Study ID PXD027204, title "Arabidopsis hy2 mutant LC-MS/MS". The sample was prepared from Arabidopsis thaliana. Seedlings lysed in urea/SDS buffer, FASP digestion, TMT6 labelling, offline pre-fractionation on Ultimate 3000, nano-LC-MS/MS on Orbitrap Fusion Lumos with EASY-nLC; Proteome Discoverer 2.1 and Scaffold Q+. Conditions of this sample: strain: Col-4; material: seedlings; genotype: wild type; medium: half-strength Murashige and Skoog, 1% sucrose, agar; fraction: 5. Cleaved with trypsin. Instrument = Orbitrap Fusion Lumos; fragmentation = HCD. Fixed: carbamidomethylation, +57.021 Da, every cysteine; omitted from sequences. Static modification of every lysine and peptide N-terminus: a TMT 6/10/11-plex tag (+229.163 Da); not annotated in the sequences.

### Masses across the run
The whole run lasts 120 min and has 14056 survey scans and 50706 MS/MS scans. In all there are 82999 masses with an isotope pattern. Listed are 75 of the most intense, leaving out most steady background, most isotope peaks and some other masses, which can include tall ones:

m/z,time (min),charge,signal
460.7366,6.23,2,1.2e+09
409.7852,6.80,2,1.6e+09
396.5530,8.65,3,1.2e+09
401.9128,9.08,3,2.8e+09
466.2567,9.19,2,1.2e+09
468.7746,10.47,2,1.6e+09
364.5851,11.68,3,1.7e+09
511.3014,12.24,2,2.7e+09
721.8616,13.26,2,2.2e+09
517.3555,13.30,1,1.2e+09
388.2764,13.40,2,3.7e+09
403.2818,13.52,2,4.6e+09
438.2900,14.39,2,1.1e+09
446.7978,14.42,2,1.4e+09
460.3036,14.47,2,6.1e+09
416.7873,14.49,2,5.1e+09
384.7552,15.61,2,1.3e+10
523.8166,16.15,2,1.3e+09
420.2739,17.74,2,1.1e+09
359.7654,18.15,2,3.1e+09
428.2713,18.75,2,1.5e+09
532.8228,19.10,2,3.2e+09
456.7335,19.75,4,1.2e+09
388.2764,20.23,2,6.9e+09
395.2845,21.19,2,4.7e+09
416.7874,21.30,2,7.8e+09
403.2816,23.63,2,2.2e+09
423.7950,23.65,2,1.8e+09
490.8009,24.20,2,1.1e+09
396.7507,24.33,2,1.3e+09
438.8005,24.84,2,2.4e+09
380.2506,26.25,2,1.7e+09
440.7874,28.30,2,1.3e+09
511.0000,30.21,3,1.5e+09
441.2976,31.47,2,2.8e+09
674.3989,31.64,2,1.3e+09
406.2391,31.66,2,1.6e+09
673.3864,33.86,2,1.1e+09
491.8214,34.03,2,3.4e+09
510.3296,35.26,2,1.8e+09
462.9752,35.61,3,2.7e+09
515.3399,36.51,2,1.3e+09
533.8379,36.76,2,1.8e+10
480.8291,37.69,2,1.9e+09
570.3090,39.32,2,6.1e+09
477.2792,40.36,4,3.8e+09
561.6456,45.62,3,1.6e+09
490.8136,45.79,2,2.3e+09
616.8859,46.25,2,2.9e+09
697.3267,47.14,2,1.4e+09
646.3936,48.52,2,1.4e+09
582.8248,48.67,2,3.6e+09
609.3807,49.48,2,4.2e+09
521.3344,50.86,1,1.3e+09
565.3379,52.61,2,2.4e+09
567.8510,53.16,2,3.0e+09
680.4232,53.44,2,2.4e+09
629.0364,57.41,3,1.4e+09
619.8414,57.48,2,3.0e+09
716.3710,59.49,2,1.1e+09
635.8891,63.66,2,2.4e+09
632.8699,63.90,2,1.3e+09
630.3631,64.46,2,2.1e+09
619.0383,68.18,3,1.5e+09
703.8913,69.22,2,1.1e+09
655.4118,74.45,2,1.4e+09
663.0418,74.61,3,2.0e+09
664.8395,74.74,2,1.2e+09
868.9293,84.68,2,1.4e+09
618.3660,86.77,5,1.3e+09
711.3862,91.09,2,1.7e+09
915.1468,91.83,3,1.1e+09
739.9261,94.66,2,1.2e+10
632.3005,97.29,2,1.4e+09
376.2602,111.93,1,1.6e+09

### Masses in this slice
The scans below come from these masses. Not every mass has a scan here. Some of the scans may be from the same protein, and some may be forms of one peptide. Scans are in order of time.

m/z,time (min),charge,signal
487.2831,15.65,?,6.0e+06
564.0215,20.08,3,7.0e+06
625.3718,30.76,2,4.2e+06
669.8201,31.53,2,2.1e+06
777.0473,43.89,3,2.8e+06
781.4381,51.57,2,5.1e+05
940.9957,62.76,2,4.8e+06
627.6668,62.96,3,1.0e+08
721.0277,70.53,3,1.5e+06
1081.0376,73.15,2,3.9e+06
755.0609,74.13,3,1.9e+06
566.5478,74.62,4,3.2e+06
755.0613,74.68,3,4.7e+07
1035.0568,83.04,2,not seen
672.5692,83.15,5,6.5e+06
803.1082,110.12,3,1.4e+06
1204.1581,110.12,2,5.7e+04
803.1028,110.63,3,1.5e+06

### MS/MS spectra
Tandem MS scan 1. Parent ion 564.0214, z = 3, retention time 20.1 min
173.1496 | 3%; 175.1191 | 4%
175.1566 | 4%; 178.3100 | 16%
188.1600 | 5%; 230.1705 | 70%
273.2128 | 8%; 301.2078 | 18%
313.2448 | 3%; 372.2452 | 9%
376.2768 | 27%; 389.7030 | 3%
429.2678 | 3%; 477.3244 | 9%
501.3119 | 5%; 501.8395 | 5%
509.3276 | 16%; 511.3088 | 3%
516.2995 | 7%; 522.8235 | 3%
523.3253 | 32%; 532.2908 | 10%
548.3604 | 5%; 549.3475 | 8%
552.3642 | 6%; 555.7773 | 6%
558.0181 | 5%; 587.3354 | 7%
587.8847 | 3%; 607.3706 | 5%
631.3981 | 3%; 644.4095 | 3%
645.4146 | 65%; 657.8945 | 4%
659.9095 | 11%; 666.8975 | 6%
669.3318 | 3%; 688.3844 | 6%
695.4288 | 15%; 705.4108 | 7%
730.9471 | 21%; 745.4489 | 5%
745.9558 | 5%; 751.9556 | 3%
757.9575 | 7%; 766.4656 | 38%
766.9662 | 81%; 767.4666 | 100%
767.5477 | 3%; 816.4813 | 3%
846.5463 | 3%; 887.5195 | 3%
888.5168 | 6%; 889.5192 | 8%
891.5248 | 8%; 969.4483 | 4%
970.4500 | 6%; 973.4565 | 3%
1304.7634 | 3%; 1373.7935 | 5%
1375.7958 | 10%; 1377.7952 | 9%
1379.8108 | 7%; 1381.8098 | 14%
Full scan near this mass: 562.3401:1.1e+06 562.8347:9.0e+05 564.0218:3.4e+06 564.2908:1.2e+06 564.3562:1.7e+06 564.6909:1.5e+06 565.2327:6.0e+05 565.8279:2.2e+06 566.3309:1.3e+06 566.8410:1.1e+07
Leading candidate: AAGSATKPATK
How sure: firm
Competing matches: -
Protein: Selenium binding protein (At4g31360, Q8W465)
Fragment annotation: 230.1705 is cleaved tag, 645.4146 is y4, 523.3253 is b7 2+, 376.2768 is y1, 301.2078 is b1, 695.4288 is y10 2+, 659.9095 is y9 2+, 372.2452 is b2, 477.3244 is y2, 273.2128 is a1, 587.3354 is b5, 516.2995 is b4, 688.3844 is b6, 552.3642 is y6 2+, 558.0181 is parent-H2O 3+, 548.3604 is y3, 501.8395 is y5 2+, 607.3706 is b9 2+, 657.8945 is b10 2+, 429.2678 is b3, 631.3981 is y8 2+, 587.8847 is y7 2+

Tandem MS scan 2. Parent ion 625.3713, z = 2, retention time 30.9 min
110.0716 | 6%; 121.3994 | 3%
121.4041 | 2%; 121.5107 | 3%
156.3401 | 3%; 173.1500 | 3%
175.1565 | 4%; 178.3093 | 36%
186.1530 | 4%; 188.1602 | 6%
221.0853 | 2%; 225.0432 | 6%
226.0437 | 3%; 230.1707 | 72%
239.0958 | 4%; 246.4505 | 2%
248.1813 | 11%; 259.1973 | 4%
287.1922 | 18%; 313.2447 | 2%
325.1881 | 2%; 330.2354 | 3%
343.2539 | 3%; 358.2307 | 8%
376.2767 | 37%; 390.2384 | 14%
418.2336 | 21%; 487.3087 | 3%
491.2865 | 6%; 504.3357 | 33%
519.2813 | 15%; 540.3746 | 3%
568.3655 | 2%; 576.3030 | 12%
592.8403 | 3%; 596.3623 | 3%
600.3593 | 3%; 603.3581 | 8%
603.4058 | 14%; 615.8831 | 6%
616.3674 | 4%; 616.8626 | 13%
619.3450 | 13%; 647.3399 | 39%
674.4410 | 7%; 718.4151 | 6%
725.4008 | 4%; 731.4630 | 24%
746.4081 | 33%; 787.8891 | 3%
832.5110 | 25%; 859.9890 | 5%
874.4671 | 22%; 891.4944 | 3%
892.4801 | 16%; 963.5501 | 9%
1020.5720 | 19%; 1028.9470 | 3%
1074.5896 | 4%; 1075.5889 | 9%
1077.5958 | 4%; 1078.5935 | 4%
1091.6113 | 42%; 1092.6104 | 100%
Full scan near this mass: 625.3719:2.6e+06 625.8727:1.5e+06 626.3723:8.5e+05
Leading candidate: GMTGAVQK
How sure: firm
Competing matches: -
Protein: Cysteine synthase, mitochondrial (OASC, Q43725)
Fragment annotation: 230.1707 is cleaved tag, 647.3399 is b5, 376.2767 is y1, 746.4081 is b6, 504.3357 is y2, 832.5110 is y6, 731.4630 is y5, 874.4671 is b7, 418.2336 is b2, 287.1922 is b1, 519.2813 is b3, 390.2384 is a2, 603.4058 is y3, 619.3450 is a5, 616.8626 is parent-NH3 2+, 576.3030 is b4, 963.5501 is y7, 674.4410 is y4, 491.2865 is a3, 718.4151 is a6, 616.3674 is parent-H2O 2+, 259.1973 is a1, 487.3087 is y2-NH3

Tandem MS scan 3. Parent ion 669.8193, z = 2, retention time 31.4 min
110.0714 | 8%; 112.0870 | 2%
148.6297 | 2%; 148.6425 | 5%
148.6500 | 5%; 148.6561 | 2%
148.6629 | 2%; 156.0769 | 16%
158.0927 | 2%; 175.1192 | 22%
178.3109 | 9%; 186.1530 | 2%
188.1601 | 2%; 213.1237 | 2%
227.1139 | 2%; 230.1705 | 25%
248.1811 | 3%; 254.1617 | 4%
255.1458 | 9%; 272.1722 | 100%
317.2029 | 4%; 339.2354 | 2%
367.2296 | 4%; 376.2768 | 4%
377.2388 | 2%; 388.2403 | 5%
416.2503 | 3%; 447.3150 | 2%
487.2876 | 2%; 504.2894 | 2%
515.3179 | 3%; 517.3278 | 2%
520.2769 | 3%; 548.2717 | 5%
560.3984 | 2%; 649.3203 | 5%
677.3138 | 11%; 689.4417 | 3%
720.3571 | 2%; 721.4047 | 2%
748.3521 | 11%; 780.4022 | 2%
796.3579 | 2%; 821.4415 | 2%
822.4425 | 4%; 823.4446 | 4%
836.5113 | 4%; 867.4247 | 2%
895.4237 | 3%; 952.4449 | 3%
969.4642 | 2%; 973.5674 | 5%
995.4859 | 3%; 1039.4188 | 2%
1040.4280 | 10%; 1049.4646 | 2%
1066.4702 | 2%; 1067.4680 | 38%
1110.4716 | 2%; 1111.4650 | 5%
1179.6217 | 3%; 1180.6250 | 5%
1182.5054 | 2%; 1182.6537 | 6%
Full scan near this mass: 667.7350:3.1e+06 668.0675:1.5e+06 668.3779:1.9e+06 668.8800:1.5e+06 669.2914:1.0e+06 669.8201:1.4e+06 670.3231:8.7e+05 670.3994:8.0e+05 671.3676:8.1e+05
Leading candidate: SACEAFGDPR
How sure: firm
Competing matches: -
Protein: hypothetical protein (AT9943_LOCUS17872, A0A7G2F489)
Fragment annotation: 272.1722 is y2, 1067.4680 is b8, 230.1705 is cleaved tag, 175.1192 is y1, 748.3521 is b5, 677.3138 is b4, 255.1458 is y2-NH3, 548.2717 is b3, 388.2403 is b2, 649.3203 is a4, 317.2029 is b1, 254.1617 is y2-H2O, 895.4237 is b6, 520.2769 is a3, 952.4449 is b7, 1049.4646 is b8-H2O, 867.4247 is a6, 158.0927 is y1-NH3, 720.3571 is a5, 112.0870 is immonium R-NH3
Another precursor seems to contribute: HHFELAK, charge 2, m/z 670.40; its peaks: 376.2768 is y1, 447.3150 is y2, 504.2894 is b2, 560.3984 is y3, 689.4417 is y4, 780.4022 is b4, 836.5113 is y5, 973.5674 is y6

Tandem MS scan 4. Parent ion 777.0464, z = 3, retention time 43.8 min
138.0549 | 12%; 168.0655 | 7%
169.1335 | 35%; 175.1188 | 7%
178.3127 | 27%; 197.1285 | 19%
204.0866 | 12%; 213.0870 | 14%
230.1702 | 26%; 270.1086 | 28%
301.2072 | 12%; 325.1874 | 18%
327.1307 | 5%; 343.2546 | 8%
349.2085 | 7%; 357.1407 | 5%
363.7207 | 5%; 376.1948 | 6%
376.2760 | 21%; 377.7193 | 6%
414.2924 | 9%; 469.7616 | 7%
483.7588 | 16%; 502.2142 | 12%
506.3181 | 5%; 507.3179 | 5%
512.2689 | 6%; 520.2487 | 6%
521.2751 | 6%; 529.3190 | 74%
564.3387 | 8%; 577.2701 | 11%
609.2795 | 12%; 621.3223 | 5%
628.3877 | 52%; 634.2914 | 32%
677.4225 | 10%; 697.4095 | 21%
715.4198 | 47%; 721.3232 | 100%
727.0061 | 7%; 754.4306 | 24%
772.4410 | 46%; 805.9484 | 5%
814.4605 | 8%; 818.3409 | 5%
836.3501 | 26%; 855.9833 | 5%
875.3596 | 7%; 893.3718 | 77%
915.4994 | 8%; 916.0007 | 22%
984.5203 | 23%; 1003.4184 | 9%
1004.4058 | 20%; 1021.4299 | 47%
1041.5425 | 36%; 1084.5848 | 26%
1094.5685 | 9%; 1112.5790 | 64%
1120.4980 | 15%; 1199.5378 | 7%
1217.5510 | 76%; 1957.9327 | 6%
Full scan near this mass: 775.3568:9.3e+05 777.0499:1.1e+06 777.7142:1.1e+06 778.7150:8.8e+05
Leading candidate: AIDVSGPDGAPVQGN[Deamidated]SGGGSSGGR
How sure: firm
Competing matches: -
Protein: hypothetical protein (AT9943_LOCUS17872, A0A7G2F489)
Fragment annotation: 721.3232 is y9, 893.3718 is y11, 1217.5510 is y14, 529.3190 is b3, 1112.5790 is b10, 628.3877 is b4, 1021.4299 is y12, 715.4198 is b5, 772.4410 is b6, 1041.5425 is b9, 169.1335 is int PV-CO, 634.2914 is y8, 270.1086 is int GPD, 836.3501 is y10, 1084.5848 is a10, 230.1702 is cleaved tag, 754.4306 is b6-H2O, 984.5203 is b8, 697.4095 is b5-H2O, 1004.4058 is y12-NH3, 197.1285 is int PV, 325.1874 is int PVQ, 1120.4980 is y13, 213.0870 is int PD, 301.2072 is b1, 609.2795 is y14 2+, 502.2142 is y12-H2O 2+, 577.2701 is y7, 1003.4184 is y12-H2O, 414.2924 is b2, 1094.5685 is b10-H2O, 875.3596 is y11-H2O, 175.1188 is y1, 1199.5378 is y14-H2O, 376.1948 is y4, 520.2487 is y6, 327.1307 is int GPDG, 818.3409 is y10-H2O, 357.1407 is int SGPD

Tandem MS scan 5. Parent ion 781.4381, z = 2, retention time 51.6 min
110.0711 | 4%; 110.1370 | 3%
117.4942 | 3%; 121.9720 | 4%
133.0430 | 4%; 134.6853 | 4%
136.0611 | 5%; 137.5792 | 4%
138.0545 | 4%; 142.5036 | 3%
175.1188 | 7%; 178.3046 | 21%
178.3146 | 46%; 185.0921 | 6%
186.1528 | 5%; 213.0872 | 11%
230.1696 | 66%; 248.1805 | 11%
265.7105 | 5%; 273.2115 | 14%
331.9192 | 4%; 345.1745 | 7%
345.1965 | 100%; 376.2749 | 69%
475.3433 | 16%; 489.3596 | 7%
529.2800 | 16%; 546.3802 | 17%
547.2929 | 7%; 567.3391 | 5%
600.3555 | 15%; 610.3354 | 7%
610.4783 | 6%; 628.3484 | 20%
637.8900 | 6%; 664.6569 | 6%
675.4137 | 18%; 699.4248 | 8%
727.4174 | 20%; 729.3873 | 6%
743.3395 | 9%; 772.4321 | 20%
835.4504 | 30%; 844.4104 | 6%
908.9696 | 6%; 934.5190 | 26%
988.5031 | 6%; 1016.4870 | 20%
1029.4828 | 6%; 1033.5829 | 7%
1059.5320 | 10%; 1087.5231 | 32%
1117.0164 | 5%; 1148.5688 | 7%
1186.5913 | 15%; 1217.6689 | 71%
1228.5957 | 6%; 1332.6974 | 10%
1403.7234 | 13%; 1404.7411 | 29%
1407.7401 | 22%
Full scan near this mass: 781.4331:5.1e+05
Leading candidate: DPSVVCEAVK
How sure: firm
Competing matches: -
Protein: Cysteine synthase, mitochondrial (OASC, Q43725)
Fragment annotation: 345.1965 is b1, 1217.6689 is y9, 376.2749 is y1, 230.1696 is cleaved tag, 1087.5231 is b8, 835.4504 is y5, 934.5190 is y6, 1016.4870 is b7, 772.4321 is parent-H2O 2+, 628.3484 is b4, 727.4174 is b5, 675.4137 is y4, 546.3802 is y3, 475.3433 is y2, 529.2800 is b3, 1186.5913 is b9, 600.3555 is a4, 1059.5320 is a8, 699.4248 is a5, 610.3354 is b4-H2O, 1033.5829 is y7, 185.0921 is int PS, 133.0430 is immonium C(cam)

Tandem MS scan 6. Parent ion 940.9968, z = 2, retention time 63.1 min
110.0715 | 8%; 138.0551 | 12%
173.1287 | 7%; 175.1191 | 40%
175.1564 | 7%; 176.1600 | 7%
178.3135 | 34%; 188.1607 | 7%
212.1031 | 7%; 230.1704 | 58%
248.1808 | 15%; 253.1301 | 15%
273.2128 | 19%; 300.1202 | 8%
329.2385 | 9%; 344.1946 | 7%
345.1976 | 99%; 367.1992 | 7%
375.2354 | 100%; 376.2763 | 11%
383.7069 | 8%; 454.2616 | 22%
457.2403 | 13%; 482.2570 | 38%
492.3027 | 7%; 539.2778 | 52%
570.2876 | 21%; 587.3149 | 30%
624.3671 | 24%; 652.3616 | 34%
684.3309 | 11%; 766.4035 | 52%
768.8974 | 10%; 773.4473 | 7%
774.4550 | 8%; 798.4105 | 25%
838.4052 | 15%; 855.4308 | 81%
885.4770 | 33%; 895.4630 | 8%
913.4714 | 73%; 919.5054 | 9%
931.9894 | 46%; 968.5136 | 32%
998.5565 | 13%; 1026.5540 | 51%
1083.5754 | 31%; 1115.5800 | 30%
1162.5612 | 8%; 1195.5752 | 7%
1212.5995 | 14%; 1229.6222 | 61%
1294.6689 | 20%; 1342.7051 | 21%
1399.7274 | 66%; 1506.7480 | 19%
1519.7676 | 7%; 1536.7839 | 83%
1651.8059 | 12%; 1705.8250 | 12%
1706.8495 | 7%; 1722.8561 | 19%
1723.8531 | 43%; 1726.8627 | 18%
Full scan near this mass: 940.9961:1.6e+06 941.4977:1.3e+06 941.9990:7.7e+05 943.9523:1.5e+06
Leading candidate: DHGINFIGPNPDSIR
How sure: firm
Competing matches: -
Protein: Biotin carboxylase, chloroplastic (CAC2, O04983)
Fragment annotation: 375.2354 is y3, 345.1976 is b1, 1536.7839 is y14, 855.4308 is y8, 913.4714 is b6, 1399.7274 is y13, 1229.6222 is y11, 230.1704 is cleaved tag, 539.2778 is b3, 766.4035 is b5, 1026.5540 is b7, 931.9894 is parent-H2O 2+, 175.1191 is y1, 482.2570 is b2, 652.3616 is b4, 885.4770 is a6, 968.5136 is y9, 1083.5754 is b8, 587.3149 is y5, 1115.5800 is y10, 798.4105 is y7, 624.3671 is a4, 454.2616 is a2, 570.2876 is y5-NH3, 1342.7051 is y12, 1294.6689 is b10, 1506.7480 is b12, 838.4052 is y8-NH3, 1212.5995 is y11-NH3, 998.5565 is a7, 684.3309 is y6-NH3, 768.8974 is y14 2+, 300.1202 is int PDS, 895.4630 is b6-H2O, 110.0715 is immonium H, 1706.8495 is b14, 1519.7676 is y14-NH3, 212.1031 is int PN

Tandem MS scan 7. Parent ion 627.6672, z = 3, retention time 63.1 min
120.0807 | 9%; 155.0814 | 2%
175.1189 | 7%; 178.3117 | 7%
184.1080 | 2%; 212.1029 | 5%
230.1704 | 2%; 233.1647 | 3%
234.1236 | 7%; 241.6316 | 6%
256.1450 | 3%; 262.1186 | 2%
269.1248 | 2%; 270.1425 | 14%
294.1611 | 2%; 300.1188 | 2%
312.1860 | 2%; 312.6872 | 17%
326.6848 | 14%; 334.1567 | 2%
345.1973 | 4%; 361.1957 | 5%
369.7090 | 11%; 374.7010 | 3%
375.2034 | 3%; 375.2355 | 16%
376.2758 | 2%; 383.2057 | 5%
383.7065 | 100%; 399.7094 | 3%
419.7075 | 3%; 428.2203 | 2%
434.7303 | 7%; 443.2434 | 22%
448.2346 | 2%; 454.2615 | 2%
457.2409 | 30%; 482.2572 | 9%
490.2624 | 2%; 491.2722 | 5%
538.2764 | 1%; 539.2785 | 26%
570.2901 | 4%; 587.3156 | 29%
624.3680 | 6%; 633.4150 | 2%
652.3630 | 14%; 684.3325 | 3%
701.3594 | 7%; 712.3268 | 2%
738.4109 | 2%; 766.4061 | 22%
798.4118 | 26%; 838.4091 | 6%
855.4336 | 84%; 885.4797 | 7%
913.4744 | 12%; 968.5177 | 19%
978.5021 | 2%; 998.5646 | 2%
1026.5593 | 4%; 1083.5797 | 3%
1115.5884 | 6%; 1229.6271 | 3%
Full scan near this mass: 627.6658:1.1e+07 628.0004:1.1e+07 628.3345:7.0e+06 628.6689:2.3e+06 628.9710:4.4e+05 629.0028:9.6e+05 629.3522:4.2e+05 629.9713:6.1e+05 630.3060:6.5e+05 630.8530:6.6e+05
The same neutral mass as scan 6, in a different charge state and at about the same time. Shared peaks include that scan's y1, y3, y5, y7, y8, y9, y10 and y11.
Leading candidate: DHGINFIGPNPDSIR
How sure: firm
Competing matches: -
Protein: Biotin carboxylase, chloroplastic (CAC2, O04983)
Fragment annotation: 383.7065 is b5 2+, 855.4336 is y8, 457.2409 is b6 2+, 587.3156 is y5, 798.4118 is y7, 539.2785 is b3, 766.4061 is b5, 968.5177 is y9, 375.2355 is y3, 652.3630 is b4, 326.6848 is b4 2+, 270.1425 is b3 2+, 913.4744 is b6, 120.0807 is immonium F, 482.2572 is b2, 701.3594 is y6, 885.4797 is a6, 234.1236 is int NF-CO, 175.1189 is y1, 241.6316 is b2 2+, 838.4091 is y8-NH3, 624.3680 is a4, 1115.5884 is y10, 212.1029 is int PN, 345.1973 is b1, 1026.5593 is b7, 570.2901 is y5-NH3, 1229.6271 is y11, 375.2034 is int INF, 1083.5797 is b8, 374.7010 is b5-H2O 2+, 684.3325 is y6-NH3, 419.7075 is y8-NH3 2+, 399.7094 is y7 2+, 262.1186 is int NF, 454.2615 is a2, 490.2624 is y4, 230.1704 is cleaved tag, 448.2346 is b6-H2O 2+, 300.1188 is int PDS, 294.1611 is y5 2+, 998.5646 is a7, 269.1248 is int GPN, 155.0814 is int GP, 738.4109 is a5, 428.2203 is y8 2+, 184.1080 is int PN-CO

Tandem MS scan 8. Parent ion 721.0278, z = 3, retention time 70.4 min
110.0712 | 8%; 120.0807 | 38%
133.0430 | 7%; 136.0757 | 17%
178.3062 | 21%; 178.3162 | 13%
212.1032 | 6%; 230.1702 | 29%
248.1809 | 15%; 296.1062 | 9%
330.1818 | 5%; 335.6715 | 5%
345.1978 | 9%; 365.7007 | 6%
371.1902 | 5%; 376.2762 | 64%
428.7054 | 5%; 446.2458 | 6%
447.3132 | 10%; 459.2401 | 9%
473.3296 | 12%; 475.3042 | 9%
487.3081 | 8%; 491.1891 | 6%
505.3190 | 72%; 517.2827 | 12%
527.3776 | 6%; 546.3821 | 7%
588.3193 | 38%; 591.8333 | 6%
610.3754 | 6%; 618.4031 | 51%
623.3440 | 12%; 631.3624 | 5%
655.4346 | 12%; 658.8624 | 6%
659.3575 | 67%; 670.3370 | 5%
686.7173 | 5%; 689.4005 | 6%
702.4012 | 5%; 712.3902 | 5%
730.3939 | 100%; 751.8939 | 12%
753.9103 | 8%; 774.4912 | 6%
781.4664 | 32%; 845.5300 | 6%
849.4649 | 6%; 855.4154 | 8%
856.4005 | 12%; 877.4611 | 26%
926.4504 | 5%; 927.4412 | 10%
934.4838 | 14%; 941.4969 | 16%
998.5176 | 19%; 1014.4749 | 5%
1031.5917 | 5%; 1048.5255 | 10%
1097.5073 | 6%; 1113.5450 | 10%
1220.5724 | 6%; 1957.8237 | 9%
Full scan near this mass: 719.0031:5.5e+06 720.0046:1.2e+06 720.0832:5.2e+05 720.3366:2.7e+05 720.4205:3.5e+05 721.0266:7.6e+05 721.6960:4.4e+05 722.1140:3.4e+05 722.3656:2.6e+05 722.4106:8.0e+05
Leading candidate: SEAAAAFGNDGCYLEK
How sure: firm
Competing matches: -
Protein: Biotin carboxylase, chloroplastic (CAC2, O04983)
Fragment annotation: 730.3939 is b6, 505.3190 is y2, 659.3575 is b5, 376.2762 is y1, 618.4031 is y3, 120.0807 is immonium F, 588.3193 is b4, 781.4664 is y4, 230.1702 is cleaved tag, 877.4611 is b7, 998.5176 is y6, 136.0757 is immonium Y, 941.4969 is y5, 934.4838 is b8, 517.2827 is b3, 1113.5450 is y7, 1048.5255 is b9, 487.3081 is y2-H2O, 133.0430 is immonium C(cam), 849.4649 is a7, 1220.5724 is b11, 446.2458 is b2, 712.3902 is b6-H2O, 631.3624 is a5, 702.4012 is a6

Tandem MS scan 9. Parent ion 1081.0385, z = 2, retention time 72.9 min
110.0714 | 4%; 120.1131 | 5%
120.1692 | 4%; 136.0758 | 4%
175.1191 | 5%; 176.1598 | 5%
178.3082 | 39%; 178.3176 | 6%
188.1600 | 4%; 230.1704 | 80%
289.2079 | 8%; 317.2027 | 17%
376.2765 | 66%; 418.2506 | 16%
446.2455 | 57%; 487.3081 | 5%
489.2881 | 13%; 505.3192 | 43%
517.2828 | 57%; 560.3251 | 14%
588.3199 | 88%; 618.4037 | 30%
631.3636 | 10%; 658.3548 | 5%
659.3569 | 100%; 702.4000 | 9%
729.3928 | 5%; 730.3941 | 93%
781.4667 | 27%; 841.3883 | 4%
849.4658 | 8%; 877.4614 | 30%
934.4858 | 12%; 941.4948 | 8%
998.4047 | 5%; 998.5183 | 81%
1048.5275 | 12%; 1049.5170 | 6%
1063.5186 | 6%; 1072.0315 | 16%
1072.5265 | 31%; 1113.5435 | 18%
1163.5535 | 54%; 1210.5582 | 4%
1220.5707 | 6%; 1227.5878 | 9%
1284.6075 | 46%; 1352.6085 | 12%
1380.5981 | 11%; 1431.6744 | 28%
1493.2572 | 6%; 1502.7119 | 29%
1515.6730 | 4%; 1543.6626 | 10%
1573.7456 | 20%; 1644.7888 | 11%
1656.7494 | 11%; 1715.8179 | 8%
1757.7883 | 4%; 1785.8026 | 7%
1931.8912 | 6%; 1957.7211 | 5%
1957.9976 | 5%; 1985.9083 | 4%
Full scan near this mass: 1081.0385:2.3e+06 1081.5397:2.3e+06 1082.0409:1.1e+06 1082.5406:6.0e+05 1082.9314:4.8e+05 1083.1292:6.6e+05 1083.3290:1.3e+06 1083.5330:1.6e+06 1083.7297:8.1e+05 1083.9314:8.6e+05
The same neutral mass as scan 8, in a different charge state, but 2 min later. Shared peaks include that scan's b11, y1, y2, y3, y4, y5, y6 and y7.
Leading candidate: SEAAAAFGNDGCYLEK
How sure: firm
Competing matches: -
Protein: Biotin carboxylase, chloroplastic (CAC2, O04983)
Fragment annotation: 659.3569 is b5, 730.3941 is b6, 588.3199 is b4, 998.5183 is y6, 230.1704 is cleaved tag, 376.2765 is y1, 517.2828 is b3, 446.2455 is b2, 1163.5535 is b10, 1284.6075 is y9, 505.3192 is y2, 1072.5265 is parent-NH3 2+, 877.4614 is b7, 618.4037 is y3, 1502.7119 is y11, 1431.6744 is y10, 781.4667 is y4, 1573.7456 is y12, 1113.5435 is y7, 317.2027 is b1, 1072.0315 is parent-H2O 2+, 418.2506 is a2, 560.3251 is a4, 489.2881 is a3, 1048.5275 is b9, 1352.6085 is a12, 934.4858 is b8, 1380.5981 is b12, 1644.7888 is y13, 1656.7494 is b14, 1543.6626 is b13, 631.3636 is a5, 1227.5878 is y8, 702.4000 is a6, 1715.8179 is y14, 941.4948 is y5, 289.2079 is a1, 849.4658 is a7, 1785.8026 is b15, 1220.5707 is b11, 487.3081 is y2-H2O, 1515.6730 is a13, 1210.5582 is y8-NH3, 136.0758 is immonium Y

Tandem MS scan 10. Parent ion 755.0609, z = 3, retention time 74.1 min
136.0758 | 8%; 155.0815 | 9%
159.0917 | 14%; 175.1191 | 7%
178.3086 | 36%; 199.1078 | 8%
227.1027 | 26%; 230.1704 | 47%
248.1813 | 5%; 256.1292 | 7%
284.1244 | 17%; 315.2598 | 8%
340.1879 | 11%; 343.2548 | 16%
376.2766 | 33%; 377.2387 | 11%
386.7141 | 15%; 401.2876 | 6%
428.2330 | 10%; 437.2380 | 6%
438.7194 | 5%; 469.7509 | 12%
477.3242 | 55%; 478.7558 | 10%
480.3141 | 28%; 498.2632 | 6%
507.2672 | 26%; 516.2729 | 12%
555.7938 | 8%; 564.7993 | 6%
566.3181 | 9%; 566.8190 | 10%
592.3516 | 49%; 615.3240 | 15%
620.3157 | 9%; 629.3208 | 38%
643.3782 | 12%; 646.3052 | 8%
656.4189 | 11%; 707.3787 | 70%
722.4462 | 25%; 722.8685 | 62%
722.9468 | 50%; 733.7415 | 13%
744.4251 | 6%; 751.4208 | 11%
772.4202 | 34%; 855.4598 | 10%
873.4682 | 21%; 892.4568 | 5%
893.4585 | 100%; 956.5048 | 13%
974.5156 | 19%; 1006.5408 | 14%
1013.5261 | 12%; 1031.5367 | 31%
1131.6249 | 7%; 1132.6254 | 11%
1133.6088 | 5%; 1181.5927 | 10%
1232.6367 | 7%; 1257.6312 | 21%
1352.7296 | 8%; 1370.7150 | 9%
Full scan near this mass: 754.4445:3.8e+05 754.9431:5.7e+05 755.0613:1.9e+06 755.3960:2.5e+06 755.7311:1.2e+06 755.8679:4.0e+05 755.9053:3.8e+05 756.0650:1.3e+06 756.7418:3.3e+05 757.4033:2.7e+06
Leading candidate: IHYETTGPEIWDDTK
How sure: firm
Competing matches: -
Protein: Cysteine synthase, mitochondrial (OASC, Q43725)
Fragment annotation: 893.4585 is y5, 707.3787 is y4, 477.3242 is y2, 592.3516 is y3, 230.1704 is cleaved tag, 629.3208 is b9 2+, 772.4202 is b4, 376.2766 is y1, 1031.5367 is b7, 480.3141 is b2, 227.1027 is int PE, 507.2672 is b7-H2O 2+, 1257.6312 is b9, 873.4682 is b5, 974.5156 is b6, 284.1244 is int GPE, 343.2548 is b1, 386.7141 is b4 2+, 159.0917 is immonium W, 1006.5408 is y6, 956.5048 is b6-H2O, 643.3782 is b3, 516.2729 is b7 2+, 1013.5261 is b7-H2O, 340.1879 is int PEI, 428.2330 is b5-H2O 2+, 478.7558 is b6-H2O 2+, 855.4598 is b5-H2O, 620.3157 is b9-H2O 2+, 155.0815 is int GP, 1370.7150 is b10, 555.7938 is b8-H2O 2+, 136.0758 is immonium Y, 315.2598 is a1, 199.1078 is int PE-CO, 256.1292 is int TGP, 1232.6367 is y8, 437.2380 is b5 2+, 744.4251 is a4, 564.7993 is b8 2+, 438.7194 is y5-NH3 2+

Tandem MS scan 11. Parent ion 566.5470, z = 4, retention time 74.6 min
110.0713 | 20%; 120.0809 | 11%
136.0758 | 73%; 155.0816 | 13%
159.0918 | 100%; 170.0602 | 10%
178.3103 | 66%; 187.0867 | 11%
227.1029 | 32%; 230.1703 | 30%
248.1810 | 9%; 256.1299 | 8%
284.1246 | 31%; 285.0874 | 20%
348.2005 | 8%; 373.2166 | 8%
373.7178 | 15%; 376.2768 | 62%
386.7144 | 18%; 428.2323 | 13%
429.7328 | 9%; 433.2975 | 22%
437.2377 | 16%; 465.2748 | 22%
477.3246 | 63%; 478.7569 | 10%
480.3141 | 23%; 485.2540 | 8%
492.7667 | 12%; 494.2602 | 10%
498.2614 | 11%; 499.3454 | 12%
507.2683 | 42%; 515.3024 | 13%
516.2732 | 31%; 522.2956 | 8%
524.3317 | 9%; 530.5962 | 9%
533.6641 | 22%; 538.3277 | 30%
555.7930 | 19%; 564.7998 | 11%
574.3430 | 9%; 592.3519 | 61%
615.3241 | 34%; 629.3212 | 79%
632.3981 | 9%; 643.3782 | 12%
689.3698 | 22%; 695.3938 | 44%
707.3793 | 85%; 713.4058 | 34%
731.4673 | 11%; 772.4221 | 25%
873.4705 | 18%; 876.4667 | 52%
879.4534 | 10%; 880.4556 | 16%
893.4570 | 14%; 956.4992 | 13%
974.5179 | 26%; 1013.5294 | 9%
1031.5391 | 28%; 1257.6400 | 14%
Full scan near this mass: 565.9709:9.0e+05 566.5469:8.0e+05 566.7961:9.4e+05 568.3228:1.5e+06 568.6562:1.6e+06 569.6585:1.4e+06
Same neutral mass as scan 10, at another charge and at about the same time. The peaks in common include that scan's b8 2+, b9, b9 2+, y1, y2, y3, y4 and y5.
Leading candidate: IHYETTGPEIWDDTK
How sure: firm
Competing matches: -
Protein: Cysteine synthase, mitochondrial (OASC, Q43725)
Fragment annotation: 159.0918 is immonium W, 707.3793 is y4, 629.3212 is b9 2+, 136.0758 is immonium Y, 477.3246 is y2, 376.2768 is y1, 592.3519 is y3, 507.2683 is b7-H2O 2+, 227.1029 is int PE, 284.1246 is int GPE, 516.2732 is b7 2+, 230.1703 is cleaved tag, 1031.5391 is b7, 974.5179 is b6, 772.4221 is b4, 480.3141 is b2, 689.3698 is y4-H2O, 110.0713 is immonium H, 555.7930 is b8-H2O 2+, 873.4705 is b5, 386.7144 is b4 2+, 437.2377 is b5 2+, 1257.6400 is b9, 893.4570 is y5, 155.0816 is int GP, 956.4992 is b6-H2O, 428.2323 is b5-H2O 2+, 643.3782 is b3, 564.7998 is b8 2+, 478.7569 is b6-H2O 2+, 1013.5294 is b7-H2O, 574.3430 is y3-H2O, 256.1299 is int TGP

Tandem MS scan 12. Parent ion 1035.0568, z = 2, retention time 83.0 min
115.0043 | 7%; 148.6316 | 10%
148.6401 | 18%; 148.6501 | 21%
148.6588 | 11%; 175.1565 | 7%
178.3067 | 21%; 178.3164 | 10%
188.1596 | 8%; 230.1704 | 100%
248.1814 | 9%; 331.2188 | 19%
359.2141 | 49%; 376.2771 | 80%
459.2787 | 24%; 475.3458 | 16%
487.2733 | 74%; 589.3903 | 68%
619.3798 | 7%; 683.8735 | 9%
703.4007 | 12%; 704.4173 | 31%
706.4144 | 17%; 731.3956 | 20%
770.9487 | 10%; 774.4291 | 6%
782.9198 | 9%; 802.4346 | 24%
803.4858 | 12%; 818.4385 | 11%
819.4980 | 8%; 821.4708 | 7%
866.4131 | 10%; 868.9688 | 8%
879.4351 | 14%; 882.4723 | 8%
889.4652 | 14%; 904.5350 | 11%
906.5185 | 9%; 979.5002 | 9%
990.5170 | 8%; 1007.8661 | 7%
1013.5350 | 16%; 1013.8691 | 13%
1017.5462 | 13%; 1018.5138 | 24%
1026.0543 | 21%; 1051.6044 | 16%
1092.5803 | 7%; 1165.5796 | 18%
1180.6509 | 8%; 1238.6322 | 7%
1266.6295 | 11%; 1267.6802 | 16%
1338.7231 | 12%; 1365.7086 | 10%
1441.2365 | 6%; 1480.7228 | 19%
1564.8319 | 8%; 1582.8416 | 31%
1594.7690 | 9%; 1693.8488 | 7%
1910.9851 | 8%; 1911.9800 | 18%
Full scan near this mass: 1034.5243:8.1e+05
Leading candidate: EQPFASEFTVDNVK
How sure: firm
Competing matches: -
Protein: Cytochrome P450 83A1 (CYP83A1, P48421)
Fragment annotation: 230.1704 is cleaved tag, 376.2771 is y1, 487.2733 is b2, 589.3903 is y3, 359.2141 is b1, 1582.8416 is y12, 704.4173 is y4, 802.4346 is b5, 1018.5138 is b7, 459.2787 is a2, 1026.0543 is parent-H2O 2+, 731.3956 is b4, 331.2188 is a1, 1480.7228 is b11, 1165.5796 is b8, 1051.6044 is y7, 1267.6802 is y9, 475.3458 is y2, 889.4652 is b6, 703.4007 is a4, 1338.7231 is y10, 803.4858 is y5, 904.5350 is y6, 1266.6295 is b9, 1365.7086 is b10, 782.9198 is y12-H2O 2+, 1594.7690 is b12, 1180.6509 is y8, 990.5170 is a7, 1564.8319 is y12-H2O, 1238.6322 is a9, 1693.8488 is b13

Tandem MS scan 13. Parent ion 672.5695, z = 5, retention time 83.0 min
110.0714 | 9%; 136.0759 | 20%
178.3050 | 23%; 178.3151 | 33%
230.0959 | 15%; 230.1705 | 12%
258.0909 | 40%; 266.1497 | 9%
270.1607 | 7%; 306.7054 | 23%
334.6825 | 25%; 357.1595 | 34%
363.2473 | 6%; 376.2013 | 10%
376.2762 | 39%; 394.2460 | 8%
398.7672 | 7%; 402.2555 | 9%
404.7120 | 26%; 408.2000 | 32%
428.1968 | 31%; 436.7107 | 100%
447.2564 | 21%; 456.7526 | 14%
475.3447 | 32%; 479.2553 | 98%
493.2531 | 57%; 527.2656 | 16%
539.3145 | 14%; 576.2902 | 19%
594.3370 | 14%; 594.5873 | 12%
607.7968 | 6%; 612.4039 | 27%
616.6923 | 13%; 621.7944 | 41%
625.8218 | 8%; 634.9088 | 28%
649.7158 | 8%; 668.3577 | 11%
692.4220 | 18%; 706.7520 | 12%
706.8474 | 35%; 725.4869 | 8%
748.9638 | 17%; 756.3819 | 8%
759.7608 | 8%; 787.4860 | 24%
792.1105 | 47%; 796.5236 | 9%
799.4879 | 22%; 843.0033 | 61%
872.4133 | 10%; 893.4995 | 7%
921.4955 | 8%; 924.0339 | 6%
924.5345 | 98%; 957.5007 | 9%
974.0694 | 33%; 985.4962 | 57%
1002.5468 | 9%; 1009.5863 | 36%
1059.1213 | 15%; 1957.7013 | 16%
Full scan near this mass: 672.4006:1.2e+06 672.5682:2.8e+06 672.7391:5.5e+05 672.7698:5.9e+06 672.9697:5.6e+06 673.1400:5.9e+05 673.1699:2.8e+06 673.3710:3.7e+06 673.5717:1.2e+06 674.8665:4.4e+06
Leading candidate: TAHEM[Oxidation]GIPCVAVYSTIDKDALHVK
How sure: firm
Competing matches: -
Protein: Biotin carboxylase, chloroplastic (CAC2, O04983)
Fragment annotation: 436.7107 is b6 2+, 924.5345 is y12 2+, 843.0033 is y11 2+, 493.2531 is b7 2+, 985.4962 is b7, 792.1105 is y17 3+, 621.7944 is b9 2+, 258.0909 is int PC, 376.2762 is y1, 1009.5863 is y14 2+, 706.8474 is b11 2+, 357.1595 is int PCV, 974.0694 is y13 2+, 408.2000 is b5 2+, 475.3447 is y2, 428.1968 is int GIPC, 634.9088 is y7 2+, 612.4039 is y3, 334.6825 is b4 2+, 306.7054 is y3 2+, 799.4879 is y10 2+, 136.0759 is immonium Y, 692.4220 is y8 2+, 748.9638 is y9 2+, 527.2656 is int PCVAV, 230.0959 is int PC-CO, 1059.1213 is y15 2+, 539.3145 is b3, 616.6923 is y12 3+, 230.1705 is cleaved tag, 668.3577 is b4, 872.4133 is b6, 110.0714 is immonium H, 796.5236 is y5, 957.5007 is a7, 402.2555 is b2, 756.3819 is b12 2+, 921.4955 is b7-CH4SO, 725.4869 is y4, 759.7608 is y16 3+, 649.7158 is y13 3+, 398.7672 is y5 2+, 270.1607 is b3 2+, 363.2473 is y4 2+

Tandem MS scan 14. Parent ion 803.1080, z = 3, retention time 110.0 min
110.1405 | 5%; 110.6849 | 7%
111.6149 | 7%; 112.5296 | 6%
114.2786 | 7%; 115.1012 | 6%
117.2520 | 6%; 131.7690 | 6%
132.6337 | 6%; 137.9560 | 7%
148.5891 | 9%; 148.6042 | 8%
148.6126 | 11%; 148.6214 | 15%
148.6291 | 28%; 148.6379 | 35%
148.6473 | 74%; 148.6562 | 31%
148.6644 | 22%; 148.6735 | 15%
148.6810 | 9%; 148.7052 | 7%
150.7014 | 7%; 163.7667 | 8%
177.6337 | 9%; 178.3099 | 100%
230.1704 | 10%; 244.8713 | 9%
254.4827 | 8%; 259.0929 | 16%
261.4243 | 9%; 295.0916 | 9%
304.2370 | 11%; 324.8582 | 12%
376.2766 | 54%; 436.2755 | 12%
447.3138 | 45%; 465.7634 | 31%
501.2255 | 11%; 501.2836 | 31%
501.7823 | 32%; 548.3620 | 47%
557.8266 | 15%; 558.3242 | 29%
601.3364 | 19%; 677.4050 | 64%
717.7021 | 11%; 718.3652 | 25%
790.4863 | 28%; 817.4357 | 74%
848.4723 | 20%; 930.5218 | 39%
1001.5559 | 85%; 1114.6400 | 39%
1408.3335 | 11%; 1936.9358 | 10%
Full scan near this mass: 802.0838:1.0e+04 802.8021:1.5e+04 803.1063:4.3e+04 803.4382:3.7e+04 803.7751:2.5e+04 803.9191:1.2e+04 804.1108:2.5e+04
Leading candidate: IMDEVIAISSEEAIETAK
How sure: firm
Competing matches: -
Protein: Cysteine synthase, mitochondrial (OASC, Q43725)
Fragment annotation: 1001.5559 is b7, 817.4357 is b5, 677.4050 is y4, 376.2766 is y1, 548.3620 is y3, 447.3138 is y2, 930.5218 is b6, 1114.6400 is b8, 790.4863 is y5, 718.3652 is b4, 230.1704 is cleaved tag

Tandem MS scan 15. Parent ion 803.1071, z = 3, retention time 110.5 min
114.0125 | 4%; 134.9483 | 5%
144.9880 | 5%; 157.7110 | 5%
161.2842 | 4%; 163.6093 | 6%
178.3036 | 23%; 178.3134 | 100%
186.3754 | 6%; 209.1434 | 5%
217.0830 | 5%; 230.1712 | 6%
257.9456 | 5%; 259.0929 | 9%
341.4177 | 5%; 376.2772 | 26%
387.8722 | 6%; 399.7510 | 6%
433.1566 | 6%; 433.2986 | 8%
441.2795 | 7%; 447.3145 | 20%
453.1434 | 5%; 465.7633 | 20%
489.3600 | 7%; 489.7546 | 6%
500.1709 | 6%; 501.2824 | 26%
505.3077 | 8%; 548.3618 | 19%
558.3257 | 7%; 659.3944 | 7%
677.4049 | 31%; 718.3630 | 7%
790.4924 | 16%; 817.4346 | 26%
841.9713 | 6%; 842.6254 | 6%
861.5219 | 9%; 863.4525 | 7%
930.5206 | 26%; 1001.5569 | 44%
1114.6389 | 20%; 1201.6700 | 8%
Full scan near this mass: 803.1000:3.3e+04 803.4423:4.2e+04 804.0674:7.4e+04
Same precursor as scan 14. The peaks in common include scan 14's b6, b7, b8, y1, y2, y3, y4 and y5.
Leading candidate: IMDEVIAISSEEAIETAK
How sure: firm
Competing matches: -
Protein: Cysteine synthase, mitochondrial (OASC, Q43725)
Fragment annotation: 1001.5569 is b7, 677.4049 is y4, 930.5206 is b6, 376.2772 is y1, 817.4346 is b5, 447.3145 is y2, 1114.6389 is b8, 548.3618 is y3, 790.4924 is y5, 861.5219 is y6, 259.0929 is int EE, 1201.6700 is b9, 659.3944 is y4-H2O, 718.3630 is b4, 230.1712 is cleaved tag, 433.1566 is int SSEE, 217.0830 is int SE

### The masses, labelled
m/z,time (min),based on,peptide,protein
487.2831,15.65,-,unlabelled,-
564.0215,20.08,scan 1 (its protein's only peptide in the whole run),AAGSATKPATK,Selenium binding protein (Q8W465) (rests on one peptide)
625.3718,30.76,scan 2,GMTGAVQK,OASC
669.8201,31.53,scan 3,SACEAFGDPR,hypothetical protein (A0A7G2F489)
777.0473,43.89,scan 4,AIDVSGPDGAPVQGN[Deamidated]SGGGSSGGR,hypothetical protein (A0A7G2F489)
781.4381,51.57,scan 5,DPSVVCEAVK,OASC
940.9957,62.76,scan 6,DHGINFIGPNPDSIR,CAC2
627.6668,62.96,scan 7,DHGINFIGPNPDSIR,CAC2
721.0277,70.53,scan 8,SEAAAAFGNDGCYLEK,CAC2
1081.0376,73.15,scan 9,SEAAAAFGNDGCYLEK,CAC2
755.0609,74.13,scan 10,IHYETTGPEIWDDTK,OASC
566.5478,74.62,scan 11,IHYETTGPEIWDDTK,OASC
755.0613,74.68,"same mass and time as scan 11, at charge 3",IHYETTGPEIWDDTK,OASC
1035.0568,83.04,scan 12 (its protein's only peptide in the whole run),EQPFASEFTVDNVK,CYP83A1 (rests on one peptide)
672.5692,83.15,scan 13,TAHEM[Oxidation]GIPCVAVYSTIDKDALHVK,CAC2
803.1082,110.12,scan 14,IMDEVIAISSEEAIETAK,OASC
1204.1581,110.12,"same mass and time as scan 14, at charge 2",IMDEVIAISSEEAIETAK,OASC
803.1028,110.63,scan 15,IMDEVIAISSEEAIETAK,OASC

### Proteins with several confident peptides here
- Scans 2, 5, 10, 11, 14 and 15: 4 peptides of Cysteine synthase, mitochondrial (OASC, Q43725). These scans cover residues 94-103, 232-239, 264-278 and 347-364 of its 430 residues.
- Scans 3 and 4: 2 peptides of hypothetical protein (AT9943_LOCUS17872, A0A7G2F489). These scans cover residues 71-94 and 376-385 of its 474 residues.
- Scans 6, 7, 8, 9 and 13: 3 peptides of Biotin carboxylase, chloroplastic (CAC2, O04983). These scans cover residues 92-115, 169-183 and 258-273 of its 537 residues.